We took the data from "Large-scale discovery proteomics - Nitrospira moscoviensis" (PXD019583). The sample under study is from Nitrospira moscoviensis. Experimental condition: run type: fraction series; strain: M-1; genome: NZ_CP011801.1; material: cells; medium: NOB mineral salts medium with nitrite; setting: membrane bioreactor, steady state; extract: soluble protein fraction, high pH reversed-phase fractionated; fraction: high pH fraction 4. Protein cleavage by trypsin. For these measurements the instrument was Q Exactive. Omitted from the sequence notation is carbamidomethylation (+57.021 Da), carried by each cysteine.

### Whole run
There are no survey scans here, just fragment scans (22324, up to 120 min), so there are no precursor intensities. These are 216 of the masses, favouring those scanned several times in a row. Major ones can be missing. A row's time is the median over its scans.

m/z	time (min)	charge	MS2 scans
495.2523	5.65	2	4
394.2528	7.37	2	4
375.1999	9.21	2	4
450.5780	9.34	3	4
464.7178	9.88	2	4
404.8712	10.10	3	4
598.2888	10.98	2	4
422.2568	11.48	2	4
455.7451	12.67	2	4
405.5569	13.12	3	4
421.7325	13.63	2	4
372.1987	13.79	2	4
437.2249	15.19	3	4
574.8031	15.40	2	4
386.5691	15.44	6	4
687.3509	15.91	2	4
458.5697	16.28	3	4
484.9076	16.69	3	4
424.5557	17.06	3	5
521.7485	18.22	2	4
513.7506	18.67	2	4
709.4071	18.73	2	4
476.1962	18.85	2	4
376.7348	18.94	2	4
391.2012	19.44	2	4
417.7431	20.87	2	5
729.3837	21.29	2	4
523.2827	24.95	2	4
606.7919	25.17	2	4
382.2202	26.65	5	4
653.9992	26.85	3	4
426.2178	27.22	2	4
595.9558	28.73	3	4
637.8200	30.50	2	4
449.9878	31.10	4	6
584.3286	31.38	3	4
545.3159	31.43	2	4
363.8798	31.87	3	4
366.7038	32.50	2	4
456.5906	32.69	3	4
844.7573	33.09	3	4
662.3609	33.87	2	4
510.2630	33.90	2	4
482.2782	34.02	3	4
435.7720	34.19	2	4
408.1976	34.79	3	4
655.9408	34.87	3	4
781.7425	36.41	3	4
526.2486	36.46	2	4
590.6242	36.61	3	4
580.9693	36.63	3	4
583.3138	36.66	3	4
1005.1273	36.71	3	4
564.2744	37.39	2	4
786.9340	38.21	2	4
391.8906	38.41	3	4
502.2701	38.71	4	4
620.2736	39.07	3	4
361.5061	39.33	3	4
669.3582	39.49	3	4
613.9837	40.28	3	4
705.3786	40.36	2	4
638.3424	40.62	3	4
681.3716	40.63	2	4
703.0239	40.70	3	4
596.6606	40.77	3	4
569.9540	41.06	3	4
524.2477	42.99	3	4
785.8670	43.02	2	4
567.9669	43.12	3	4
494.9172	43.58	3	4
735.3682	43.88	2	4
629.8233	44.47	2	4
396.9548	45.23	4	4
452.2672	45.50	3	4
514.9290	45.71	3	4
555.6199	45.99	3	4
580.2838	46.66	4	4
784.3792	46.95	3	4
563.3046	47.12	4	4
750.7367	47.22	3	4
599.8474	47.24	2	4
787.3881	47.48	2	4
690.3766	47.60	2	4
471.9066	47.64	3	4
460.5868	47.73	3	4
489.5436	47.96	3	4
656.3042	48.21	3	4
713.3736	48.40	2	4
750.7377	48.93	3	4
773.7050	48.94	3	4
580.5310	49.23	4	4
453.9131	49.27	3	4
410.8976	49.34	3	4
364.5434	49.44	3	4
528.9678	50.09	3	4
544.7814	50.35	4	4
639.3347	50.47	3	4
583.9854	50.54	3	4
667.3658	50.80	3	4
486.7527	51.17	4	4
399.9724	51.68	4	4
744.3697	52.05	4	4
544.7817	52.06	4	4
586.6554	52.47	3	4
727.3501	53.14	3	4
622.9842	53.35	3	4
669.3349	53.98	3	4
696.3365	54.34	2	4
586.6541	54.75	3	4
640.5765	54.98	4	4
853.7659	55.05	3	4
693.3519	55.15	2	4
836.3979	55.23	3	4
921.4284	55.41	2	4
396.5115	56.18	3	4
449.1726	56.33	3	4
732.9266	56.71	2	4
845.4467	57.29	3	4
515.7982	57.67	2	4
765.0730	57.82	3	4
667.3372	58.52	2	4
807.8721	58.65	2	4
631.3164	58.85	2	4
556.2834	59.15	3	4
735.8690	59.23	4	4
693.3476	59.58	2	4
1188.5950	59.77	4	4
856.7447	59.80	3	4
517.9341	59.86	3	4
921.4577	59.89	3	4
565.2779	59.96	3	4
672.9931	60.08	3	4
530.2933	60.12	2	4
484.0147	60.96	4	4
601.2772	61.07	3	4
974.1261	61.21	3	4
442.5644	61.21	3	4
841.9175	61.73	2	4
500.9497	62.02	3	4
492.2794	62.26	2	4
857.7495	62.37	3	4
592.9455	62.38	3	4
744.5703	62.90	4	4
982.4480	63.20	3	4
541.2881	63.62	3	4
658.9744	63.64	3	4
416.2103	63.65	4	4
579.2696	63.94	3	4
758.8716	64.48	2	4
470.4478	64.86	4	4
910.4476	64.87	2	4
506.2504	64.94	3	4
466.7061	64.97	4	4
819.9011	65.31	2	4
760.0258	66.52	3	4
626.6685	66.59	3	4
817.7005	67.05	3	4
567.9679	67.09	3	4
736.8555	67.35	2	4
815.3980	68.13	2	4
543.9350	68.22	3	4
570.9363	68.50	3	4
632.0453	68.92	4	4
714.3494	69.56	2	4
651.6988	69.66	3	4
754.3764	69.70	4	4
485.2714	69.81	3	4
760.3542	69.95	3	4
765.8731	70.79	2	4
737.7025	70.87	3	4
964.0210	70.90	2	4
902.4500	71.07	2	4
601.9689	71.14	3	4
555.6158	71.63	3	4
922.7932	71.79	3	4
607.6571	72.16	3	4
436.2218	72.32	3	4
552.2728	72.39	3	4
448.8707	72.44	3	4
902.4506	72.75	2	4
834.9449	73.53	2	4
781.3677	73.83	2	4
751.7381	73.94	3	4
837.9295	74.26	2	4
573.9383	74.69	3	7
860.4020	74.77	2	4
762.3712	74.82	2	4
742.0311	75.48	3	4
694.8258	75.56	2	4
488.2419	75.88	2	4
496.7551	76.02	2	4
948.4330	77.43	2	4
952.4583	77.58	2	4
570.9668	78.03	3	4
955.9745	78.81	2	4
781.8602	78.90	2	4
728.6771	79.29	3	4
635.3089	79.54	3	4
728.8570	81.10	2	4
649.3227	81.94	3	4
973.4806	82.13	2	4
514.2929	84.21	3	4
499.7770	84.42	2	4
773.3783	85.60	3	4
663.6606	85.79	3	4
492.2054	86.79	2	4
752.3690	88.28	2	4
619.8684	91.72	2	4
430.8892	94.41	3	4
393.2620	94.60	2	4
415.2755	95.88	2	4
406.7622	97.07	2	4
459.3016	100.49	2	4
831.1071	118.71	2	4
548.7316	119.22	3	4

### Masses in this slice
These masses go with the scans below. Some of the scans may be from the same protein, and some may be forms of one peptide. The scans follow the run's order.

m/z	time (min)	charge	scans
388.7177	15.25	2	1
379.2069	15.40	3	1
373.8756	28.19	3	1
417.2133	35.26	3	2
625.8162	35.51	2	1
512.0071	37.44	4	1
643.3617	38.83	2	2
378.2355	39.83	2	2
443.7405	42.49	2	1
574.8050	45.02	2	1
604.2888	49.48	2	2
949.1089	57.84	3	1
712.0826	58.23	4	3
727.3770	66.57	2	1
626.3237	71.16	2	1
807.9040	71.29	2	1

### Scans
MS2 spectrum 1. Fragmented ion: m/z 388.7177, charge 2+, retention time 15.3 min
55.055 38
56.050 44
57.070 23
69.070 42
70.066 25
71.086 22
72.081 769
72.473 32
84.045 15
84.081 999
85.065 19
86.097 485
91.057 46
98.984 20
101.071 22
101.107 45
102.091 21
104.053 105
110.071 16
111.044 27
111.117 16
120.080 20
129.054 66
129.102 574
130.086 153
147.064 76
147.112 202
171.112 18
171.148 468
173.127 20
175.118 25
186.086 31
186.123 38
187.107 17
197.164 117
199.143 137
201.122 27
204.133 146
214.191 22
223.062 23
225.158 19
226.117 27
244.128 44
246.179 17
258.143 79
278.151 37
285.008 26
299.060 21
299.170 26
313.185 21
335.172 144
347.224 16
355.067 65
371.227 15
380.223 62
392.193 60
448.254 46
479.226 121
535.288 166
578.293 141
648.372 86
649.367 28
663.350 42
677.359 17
Fragment ions:
147.112 → y1
204.133 → y2
335.172 → y3
392.193 → y4
479.226 → y5
578.293 → y6
677.359 → y7
199.143 → b2
129.102 → y1-H2O
130.086 → y1-NH3
186.123 → y2-H2O
187.107 → y2-NH3
171.148 → a2
226.117 → internal VSG-H2O
244.128 → internal VSG
72.081 → imm. V
84.081 → imm. K-NH3
101.107 → imm. K
104.053 → imm. M
Candidates, best first:
#1 VVVSGMGK - very high, 99%

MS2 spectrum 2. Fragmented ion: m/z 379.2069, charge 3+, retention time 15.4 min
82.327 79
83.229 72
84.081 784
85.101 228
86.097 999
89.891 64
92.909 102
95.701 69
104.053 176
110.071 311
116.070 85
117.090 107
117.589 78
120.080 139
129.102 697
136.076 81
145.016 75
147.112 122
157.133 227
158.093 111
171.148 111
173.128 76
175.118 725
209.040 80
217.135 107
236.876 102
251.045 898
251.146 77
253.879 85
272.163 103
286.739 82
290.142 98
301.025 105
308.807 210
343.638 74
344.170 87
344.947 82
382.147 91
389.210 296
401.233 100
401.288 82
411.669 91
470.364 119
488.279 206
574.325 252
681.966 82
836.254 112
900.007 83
Fragment ions:
175.118 → y1
290.142 → y2
389.210 → y3
488.279 → y4
158.093 → y1-NH3
84.081 → imm. K-NH3
86.097 → imm. L/I
104.053 → imm. M
Candidates, best first:
#1 KLGM[+15.9949]TTVVDR - high, 90%

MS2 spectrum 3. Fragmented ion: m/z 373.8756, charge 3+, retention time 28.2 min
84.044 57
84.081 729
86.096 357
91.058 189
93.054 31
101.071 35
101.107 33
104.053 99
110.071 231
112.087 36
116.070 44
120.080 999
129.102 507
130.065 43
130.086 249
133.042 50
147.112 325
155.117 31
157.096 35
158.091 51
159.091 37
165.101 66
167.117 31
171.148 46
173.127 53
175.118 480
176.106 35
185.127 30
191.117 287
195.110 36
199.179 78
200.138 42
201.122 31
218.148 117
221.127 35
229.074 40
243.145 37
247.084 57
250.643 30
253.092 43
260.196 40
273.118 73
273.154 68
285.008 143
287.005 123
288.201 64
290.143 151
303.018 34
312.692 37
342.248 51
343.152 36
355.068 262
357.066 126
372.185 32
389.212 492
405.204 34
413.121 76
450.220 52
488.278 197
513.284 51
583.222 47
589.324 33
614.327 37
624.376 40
Against scan 2, this peptide measures about 15.99 Da lighter. Shared peaks include scan 2's y1, y2, y3 and y4.
Fragment ions:
175.118 → y1
290.143 → y2
389.212 → y3
195.110 → y3²⁺
488.278 → y4
589.324 → y5
158.091 → y1-NH3
273.118 → y2-NH3
372.185 → y3-NH3
513.284 → b5-H2O
614.327 → b6-H2O
101.107 → a1
84.081 → imm. K-NH3
86.096 → imm. L/I
104.053 → imm. M
112.087 → imm. R-NH3
Candidates, best first:
#1 KLGMTTVVDR - very high, 99%

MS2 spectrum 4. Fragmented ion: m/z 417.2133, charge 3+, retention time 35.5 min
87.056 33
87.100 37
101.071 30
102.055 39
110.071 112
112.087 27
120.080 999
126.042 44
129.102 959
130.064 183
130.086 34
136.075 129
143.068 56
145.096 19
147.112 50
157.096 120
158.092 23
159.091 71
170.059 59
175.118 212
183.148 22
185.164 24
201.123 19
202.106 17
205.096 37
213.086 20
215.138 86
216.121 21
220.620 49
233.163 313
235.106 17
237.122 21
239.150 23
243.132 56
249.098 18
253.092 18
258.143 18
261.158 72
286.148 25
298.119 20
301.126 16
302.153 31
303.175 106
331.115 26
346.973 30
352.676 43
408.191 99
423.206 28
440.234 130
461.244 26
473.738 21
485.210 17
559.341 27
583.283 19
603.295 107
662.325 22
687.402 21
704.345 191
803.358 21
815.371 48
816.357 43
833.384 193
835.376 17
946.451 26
Fragment ions:
175.118 → y1
303.175 → y2
440.234 → y3
220.620 → y3²⁺
603.295 → y4
302.153 → y4²⁺
704.345 → y5
352.676 → y5²⁺
833.384 → y6
473.738 → y7²⁺
157.096 → b2
158.092 → y1-NH3
286.148 → y2-NH3
423.206 → y3-NH3
815.371 → y6-H2O
816.357 → y6-NH3
408.191 → y6-H2O²⁺
129.102 → a2
215.138 → internal LE-CO
233.163 → internal FL-CO
243.132 → internal LE
261.158 → internal FL
301.126 → internal YH
101.071 → imm. Q
102.055 → imm. E
110.071 → imm. H
112.087 → imm. R-NH3
120.080 → imm. F
136.075 → imm. Y
Candidates, best first:
#1 GVFLETYHQR - very high, 99%

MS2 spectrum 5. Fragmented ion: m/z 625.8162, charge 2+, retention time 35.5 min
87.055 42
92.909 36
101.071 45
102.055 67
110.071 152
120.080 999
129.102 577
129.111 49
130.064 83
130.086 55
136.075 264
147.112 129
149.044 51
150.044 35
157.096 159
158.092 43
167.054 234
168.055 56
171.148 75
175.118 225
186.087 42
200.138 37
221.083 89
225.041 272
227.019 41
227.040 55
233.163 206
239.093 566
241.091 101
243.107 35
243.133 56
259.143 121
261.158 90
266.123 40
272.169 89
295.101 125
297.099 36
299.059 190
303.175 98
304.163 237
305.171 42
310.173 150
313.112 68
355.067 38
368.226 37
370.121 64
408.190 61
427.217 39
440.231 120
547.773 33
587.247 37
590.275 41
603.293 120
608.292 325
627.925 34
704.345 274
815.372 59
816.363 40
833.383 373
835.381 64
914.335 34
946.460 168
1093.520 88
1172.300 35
Fragment ions:
175.118 → y1
303.175 → y2
440.231 → y3
603.293 → y4
704.345 → y5
833.383 → y6
946.460 → y7
1093.520 → y8
157.096 → b2
304.163 → b3
158.092 → y1-NH3
815.372 → y6-H2O
816.363 → y6-NH3
408.190 → y6-H2O²⁺
129.102 → a2
233.163 → internal FL-CO
243.133 → internal LE
261.158 → internal FL
266.123 → internal HQ
101.071 → imm. Q
102.055 → imm. E
110.071 → imm. H
120.080 → imm. F
136.075 → imm. Y
Candidates, best first:
#1 GVFLETYHQR isolated at M+1 - very high, 99%

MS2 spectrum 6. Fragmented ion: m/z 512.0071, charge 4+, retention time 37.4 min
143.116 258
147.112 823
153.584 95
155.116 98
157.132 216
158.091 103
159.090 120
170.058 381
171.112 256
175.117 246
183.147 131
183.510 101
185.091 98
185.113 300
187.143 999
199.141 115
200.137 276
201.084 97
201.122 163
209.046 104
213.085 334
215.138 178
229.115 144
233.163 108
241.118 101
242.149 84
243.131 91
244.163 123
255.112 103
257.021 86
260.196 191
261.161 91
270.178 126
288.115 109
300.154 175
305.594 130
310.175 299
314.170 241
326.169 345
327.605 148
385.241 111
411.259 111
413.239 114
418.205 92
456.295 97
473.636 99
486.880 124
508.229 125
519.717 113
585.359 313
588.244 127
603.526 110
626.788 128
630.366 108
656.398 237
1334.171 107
Fragment ions:
147.112 → y1
260.196 → y2
187.143 → y3²⁺
585.359 → y5
656.398 → y6
215.138 → b2
626.788 → b13²⁺
326.169 → internal PDI
Candidates, best first:
#1 TIHSFHTEGAGGGHAPDIIK - high, 90%

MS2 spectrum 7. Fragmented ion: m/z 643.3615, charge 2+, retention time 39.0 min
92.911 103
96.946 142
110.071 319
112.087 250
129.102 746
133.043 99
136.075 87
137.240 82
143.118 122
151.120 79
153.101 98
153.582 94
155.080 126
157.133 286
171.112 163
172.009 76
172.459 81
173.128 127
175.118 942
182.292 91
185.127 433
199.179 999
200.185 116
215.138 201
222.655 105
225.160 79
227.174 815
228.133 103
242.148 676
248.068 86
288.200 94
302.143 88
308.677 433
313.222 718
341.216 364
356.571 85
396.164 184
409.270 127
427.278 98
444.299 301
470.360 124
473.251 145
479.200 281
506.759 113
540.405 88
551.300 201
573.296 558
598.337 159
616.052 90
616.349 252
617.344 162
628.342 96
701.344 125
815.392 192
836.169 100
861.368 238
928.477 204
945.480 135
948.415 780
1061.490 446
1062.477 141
Fragment ions:
175.118 → y1
444.299 → y3
616.349 → y5
473.251 → y8²⁺
551.300 → y10²⁺
185.127 → b2
242.148 → b3
341.216 → b4
427.278 → y3-NH3
598.337 → y5-H2O
815.392 → y7-NH3
928.477 → y8-NH3
157.133 → a2
313.222 → a4
228.133 → internal AGV
112.087 → imm. R-NH3
Candidates, best first:
#1 LAGVITDGDLRR - very high, 98%

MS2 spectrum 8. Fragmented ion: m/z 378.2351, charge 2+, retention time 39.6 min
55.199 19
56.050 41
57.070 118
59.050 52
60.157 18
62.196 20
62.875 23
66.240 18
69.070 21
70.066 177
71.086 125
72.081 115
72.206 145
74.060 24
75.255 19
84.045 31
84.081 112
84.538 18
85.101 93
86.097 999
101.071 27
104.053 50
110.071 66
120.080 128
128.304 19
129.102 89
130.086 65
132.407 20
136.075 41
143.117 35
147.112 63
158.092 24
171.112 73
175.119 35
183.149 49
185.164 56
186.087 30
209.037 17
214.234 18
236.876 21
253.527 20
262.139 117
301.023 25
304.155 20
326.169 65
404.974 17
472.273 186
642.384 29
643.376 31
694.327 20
Fragment ions:
147.112 → y1
262.139 → y2
472.273 → y4
642.384 → y6
171.112 → b2
129.102 → y1-H2O
130.086 → y1-NH3
143.117 → a2
326.169 → internal PLD
70.066 → imm. P
84.081 → imm. K-NH3
86.097 → imm. L/I
Candidates, best first:
#1 LGLPLDK - very high, 98%

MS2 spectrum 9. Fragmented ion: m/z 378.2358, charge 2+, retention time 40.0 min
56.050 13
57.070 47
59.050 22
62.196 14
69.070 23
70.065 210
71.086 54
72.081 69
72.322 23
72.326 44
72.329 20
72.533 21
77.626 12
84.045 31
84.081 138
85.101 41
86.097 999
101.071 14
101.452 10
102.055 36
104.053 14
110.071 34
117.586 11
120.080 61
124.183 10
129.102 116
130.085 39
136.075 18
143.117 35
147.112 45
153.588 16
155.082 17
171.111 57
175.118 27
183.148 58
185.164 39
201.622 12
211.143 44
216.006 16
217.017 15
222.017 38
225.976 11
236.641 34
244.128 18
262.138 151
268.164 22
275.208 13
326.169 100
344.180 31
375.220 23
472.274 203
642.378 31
Same precursor as scan 8 and at about the same time. Recurring here: that scan's b2, y1, y2, y4 and y6.
Fragment ions:
147.112 → y1
262.138 → y2
375.220 → y3
472.274 → y4
236.641 → y4²⁺
642.378 → y6
171.111 → b2
129.102 → y1-H2O
130.085 → y1-NH3
244.128 → y2-H2O
143.117 → a2
183.148 → internal LP-CO
211.143 → internal LP
268.164 → internal GLP
326.169 → internal PLD
70.065 → imm. P
84.081 → imm. K-NH3
86.097 → imm. L/I
Candidates, best first:
#1 LGLPLDK - very high, 99%

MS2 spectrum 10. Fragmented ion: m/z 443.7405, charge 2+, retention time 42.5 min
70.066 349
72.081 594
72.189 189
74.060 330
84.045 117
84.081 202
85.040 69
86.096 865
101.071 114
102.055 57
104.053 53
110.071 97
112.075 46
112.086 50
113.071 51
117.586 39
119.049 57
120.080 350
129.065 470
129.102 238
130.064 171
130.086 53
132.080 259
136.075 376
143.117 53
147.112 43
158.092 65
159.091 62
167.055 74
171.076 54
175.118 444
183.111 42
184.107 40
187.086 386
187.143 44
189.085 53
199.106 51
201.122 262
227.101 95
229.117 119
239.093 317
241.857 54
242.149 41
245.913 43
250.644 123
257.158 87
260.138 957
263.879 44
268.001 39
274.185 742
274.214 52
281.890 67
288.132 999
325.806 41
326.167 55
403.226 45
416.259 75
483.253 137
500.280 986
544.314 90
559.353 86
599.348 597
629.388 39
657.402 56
Fragment ions:
175.118 → y1
274.185 → y2
403.226 → y3
500.280 → y4
250.644 → y4²⁺
599.348 → y5
288.132 → b2
158.092 → y1-NH3
257.158 → y2-NH3
483.253 → y4-NH3
74.060 → a1
260.138 → a2
199.106 → internal PE-CO
201.122 → internal EV-CO
227.101 → internal PE
229.117 → internal EV
326.167 → internal VPE
70.066 → imm. P
72.081 → imm. V
84.045 → imm. E-H2O
102.055 → imm. E
112.086 → imm. R-NH3
159.091 → imm. W
Candidates, best first:
#1 TWVPEVR - very high, 99%

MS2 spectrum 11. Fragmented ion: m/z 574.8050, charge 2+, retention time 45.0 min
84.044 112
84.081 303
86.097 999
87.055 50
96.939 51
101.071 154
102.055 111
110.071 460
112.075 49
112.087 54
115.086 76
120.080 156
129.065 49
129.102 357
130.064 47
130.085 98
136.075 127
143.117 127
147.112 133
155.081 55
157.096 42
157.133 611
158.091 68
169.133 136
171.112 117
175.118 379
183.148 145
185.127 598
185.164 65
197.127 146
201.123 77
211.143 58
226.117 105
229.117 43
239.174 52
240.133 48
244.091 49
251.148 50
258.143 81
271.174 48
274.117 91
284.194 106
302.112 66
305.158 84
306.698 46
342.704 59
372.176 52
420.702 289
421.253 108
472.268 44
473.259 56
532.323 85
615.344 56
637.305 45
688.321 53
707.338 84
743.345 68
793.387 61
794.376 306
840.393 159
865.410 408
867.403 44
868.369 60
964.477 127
Fragment ions:
175.118 → y1
421.253 → y3
707.338 → y6
794.376 → y7
865.410 → y8
964.477 → y9
185.127 → b2
284.194 → b3
158.091 → y1-NH3
305.158 → y2-NH3
157.133 → a2
143.117 → internal VA-CO
171.112 → internal VA
240.133 → internal VAS-H2O
258.143 → internal VAS
86.097 → imm. L/I
87.055 → imm. N
112.087 → imm. R-NH3
120.080 → imm. F
Candidates, best first:
#1 ALVASGNDVFR - very high, 99%

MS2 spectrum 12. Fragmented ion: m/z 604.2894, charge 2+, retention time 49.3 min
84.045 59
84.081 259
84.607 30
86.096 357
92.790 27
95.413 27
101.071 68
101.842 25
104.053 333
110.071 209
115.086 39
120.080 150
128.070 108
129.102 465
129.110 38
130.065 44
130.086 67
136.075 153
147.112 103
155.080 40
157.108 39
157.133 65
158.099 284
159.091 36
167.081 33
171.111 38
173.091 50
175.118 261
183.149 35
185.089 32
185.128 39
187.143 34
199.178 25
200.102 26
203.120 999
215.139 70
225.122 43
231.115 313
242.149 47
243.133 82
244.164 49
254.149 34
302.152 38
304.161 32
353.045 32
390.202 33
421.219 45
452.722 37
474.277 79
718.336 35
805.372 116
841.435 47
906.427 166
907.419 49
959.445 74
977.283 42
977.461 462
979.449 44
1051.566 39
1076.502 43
Fragment ions:
175.118 → y1
474.277 → y3
718.336 → y5
805.372 → y6
906.427 → y7
977.461 → y8
231.115 → b2
302.152 → b3
157.108 → y1-H2O
959.445 → y8-H2O
203.120 → a2
155.080 → internal AT-H2O
171.111 → internal VA
173.091 → internal AT
84.045 → imm. E-H2O
86.096 → imm. L/I
104.053 → imm. M
159.091 → imm. W
Candidates, best first:
#1 MVATSDEWIR - very high, 99%

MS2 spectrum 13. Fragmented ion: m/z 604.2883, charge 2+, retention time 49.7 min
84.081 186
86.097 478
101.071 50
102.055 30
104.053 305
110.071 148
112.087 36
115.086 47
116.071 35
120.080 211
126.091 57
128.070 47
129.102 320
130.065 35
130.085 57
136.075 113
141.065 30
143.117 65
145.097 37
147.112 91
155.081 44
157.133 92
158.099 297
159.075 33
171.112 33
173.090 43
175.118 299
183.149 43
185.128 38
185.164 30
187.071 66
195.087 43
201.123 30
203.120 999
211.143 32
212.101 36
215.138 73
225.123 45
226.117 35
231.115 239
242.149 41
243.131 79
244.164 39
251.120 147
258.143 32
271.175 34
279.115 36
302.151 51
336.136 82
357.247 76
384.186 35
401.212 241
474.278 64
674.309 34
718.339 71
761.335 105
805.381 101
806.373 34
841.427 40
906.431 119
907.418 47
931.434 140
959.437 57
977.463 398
Same precursor as scan 12 and at about the same time. Shared peaks include scan 12's b2, b3, y1, y3, y5, y6, y7 and y8.
Fragment ions:
175.118 → y1
474.278 → y3
718.339 → y5
805.381 → y6
906.431 → y7
977.463 → y8
231.115 → b2
302.151 → b3
271.175 → y2-NH3
203.120 → a2
143.117 → internal VA-CO
145.097 → internal AT-CO
155.081 → internal AT-H2O
171.112 → internal VA
173.090 → internal AT
86.097 → imm. L/I
102.055 → imm. E
104.053 → imm. M
112.087 → imm. R-NH3
Candidates, best first:
#1 MVATSDEWIR - very high, 99%

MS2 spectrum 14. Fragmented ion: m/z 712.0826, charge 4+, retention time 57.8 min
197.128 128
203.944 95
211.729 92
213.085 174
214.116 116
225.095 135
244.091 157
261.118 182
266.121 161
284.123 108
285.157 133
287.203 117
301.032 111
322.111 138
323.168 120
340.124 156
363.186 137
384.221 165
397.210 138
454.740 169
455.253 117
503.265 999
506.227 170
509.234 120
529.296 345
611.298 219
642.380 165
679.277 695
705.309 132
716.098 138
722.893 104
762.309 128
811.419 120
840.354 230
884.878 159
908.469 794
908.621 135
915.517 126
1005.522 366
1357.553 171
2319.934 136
Fragment ions:
363.186 → y3
611.298 → y5
811.419 → y7
908.469 → y8
454.740 → y8²⁺
1005.522 → y9
503.265 → y9²⁺
340.124 → b3
1357.553 → b11
679.277 → b11²⁺
884.878 → b16²⁺
397.210 → y7-H2O²⁺
322.111 → b3-H2O
840.354 → b15-H2O²⁺
197.128 → internal PV
266.121 → internal HQ
Candidates, best first:
#1 DSHQGYEFQHQPVGSAAPPTVTFSEK isolated at M+1 - high, 90%

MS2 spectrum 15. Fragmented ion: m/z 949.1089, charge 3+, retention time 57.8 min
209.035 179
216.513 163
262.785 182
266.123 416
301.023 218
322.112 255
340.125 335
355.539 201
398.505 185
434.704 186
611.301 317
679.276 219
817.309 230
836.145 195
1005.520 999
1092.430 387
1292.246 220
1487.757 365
Fragment ions:
611.301 → y5
1005.520 → y9
1487.757 → y15
340.125 → b3
817.309 → b7
1092.430 → b9
679.276 → b11²⁺
322.112 → b3-H2O
266.123 → internal HQ
Candidates, best first:
#1 DSHQGYEFQHQPVGSAAPPTVTFSEK isolated at M+1 - low, 60%

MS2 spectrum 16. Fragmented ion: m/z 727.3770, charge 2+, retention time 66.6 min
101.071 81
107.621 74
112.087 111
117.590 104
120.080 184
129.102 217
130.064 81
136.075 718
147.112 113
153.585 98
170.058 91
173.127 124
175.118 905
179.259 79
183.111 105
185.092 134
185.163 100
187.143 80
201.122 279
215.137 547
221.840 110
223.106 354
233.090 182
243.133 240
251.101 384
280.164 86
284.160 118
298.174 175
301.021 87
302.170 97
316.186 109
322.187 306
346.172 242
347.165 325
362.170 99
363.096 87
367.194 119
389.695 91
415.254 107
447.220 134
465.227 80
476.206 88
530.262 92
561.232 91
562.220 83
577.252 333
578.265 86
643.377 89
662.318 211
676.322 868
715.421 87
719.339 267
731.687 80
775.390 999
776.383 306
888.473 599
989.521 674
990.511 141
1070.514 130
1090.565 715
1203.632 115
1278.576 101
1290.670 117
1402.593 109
Fragment ions:
175.118 → y1
347.165 → y3
476.206 → y4
577.252 → y5
676.322 → y6
775.390 → y7
888.473 → y8
989.521 → y9
1090.565 → y10
1290.670 → y12
251.101 → b2
465.227 → b4
233.090 → b2-H2O
346.172 → b3-H2O
447.220 → b4-H2O
223.106 → a2
173.127 → internal SI-CO
183.111 → internal SI-H2O
187.143 → internal IT-CO
201.122 → internal SI
215.137 → internal IT
284.160 → internal SIT-H2O
298.174 → internal ITT-H2O
302.170 → internal SIT
316.186 → internal ITT
415.254 → internal TTLV
112.087 → imm. R-NH3
136.075 → imm. Y
Candidates, best first:
#1 YSITTLVVTEGDR - very high, 99%

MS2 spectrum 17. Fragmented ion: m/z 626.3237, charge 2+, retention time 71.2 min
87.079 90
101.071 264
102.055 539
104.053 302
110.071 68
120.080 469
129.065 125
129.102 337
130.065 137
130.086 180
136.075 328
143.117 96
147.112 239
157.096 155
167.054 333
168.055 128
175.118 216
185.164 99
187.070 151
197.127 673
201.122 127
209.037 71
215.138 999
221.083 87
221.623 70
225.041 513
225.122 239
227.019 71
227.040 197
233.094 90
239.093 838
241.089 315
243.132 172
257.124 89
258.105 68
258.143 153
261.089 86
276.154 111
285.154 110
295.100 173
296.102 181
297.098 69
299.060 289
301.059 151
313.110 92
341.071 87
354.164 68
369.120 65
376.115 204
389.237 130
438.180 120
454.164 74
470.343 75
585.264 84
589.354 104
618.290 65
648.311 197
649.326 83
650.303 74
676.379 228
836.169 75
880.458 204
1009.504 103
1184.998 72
Fragment ions:
147.112 → y1
276.154 → y2
389.237 → y3
589.354 → y5
676.379 → y6
1009.504 → y9
243.132 → b2
129.102 → y1-H2O
130.086 → y1-NH3
258.143 → y2-H2O
225.122 → b2-H2O
354.164 → b3-H2O
102.055 → a1
215.138 → a2
120.080 → imm. F
Candidates, best first:
#1 EIEGFSSLLEK - very high, 99%

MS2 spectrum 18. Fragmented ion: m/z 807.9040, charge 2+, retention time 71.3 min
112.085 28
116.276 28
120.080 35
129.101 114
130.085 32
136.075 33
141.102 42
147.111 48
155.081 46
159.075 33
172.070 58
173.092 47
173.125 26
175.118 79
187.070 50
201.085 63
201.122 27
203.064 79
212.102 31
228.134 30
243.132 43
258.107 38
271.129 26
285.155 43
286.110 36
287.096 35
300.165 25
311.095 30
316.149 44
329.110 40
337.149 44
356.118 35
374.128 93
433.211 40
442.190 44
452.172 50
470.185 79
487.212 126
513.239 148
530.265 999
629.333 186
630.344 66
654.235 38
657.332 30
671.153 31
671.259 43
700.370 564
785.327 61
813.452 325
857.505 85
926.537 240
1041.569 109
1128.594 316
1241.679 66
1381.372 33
Fragment ions:
175.118 → y1
433.211 → y5
530.265 → y6
629.333 → y7
700.370 → y8
813.452 → y9
926.537 → y10
1041.569 → y11
1128.594 → y12
1241.679 → y13
203.064 → b2
374.128 → b4
487.212 → b5
513.239 → y6-NH3
356.118 → b4-H2O
470.185 → b5-NH3
671.259 → b7-H2O
785.327 → b8-NH3
155.081 → internal PG
172.070 → internal GN
201.122 → internal LS
212.102 → internal PGG
228.134 → internal NL
285.155 → internal GNL
287.096 → internal DGN
316.149 → internal LSD
112.085 → imm. R-NH3
Candidates, best first:
#1 SDGNLSDLIAVPGGGSR - very high, 99%

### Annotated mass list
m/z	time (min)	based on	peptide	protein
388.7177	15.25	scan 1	VVVSGMGK	kdsD
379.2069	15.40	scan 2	KLGM[+15.9949]TTVVDR	kdsD
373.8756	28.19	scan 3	KLGMTTVVDR	kdsD
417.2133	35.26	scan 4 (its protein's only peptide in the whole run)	GVFLETYHQR	rmlC (rests on one peptide)
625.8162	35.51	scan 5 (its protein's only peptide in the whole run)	GVFLETYHQR isolated at M+1	rmlC (rests on one peptide)
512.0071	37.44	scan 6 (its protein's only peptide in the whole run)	TIHSFHTEGAGGGHAPDIIK	ureC (rests on one peptide)
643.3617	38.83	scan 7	LAGVITDGDLRR	kdsD
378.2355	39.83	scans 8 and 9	LGLPLDK	fabH
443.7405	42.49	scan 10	TWVPEVR	Methyltransferase type 11 domain-containing protein (A0A0K2GG41)
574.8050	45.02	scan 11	ALVASGNDVFR	Methyltransferase type 11 domain-containing protein (A0A0K2GG41)
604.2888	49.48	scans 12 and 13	MVATSDEWIR	fabH
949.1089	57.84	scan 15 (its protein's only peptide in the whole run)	DSHQGYEFQHQPVGSAAPPTVTFSEK isolated at M+1 (uncertain)	Uncharacterized protein (A0A0K2GGA4), if the peptide is right (rests on one peptide)
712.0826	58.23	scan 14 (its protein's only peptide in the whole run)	DSHQGYEFQHQPVGSAAPPTVTFSEK isolated at M+1	Uncharacterized protein (A0A0K2GGA4) (rests on one peptide)
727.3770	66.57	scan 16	YSITTLVVTEGDR	kdsD
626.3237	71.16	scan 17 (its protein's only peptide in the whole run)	EIEGFSSLLEK	histidine kinase (A0A0K2GAI2) (rests on one peptide)
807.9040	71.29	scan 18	SDGNLSDLIAVPGGGSR	fabH

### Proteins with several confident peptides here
- Scans 1, 2, 3, 7 and 16: 4 peptides of D-arabinose 5-phosphate isomerase (kdsD, A0A0K2GFH1). These scans cover residues 65-72, 249-258, 262-273 and 313-325 of its 342 residues.
- Scans 8, 9, 12, 13 and 18: 3 peptides of Beta-ketoacyl-[acyl-carrier-protein] synthase III (fabH, A0A0K2G811). These scans cover residues 25-34, 181-197 and 265-271 of its 324 residues.
- Scans 10 and 11: 2 peptides of Methyltransferase type 11 domain-containing protein (NITMOv2_3521, A0A0K2GG41). These scans cover residues 190-196 and 217-227 of its 256 residues.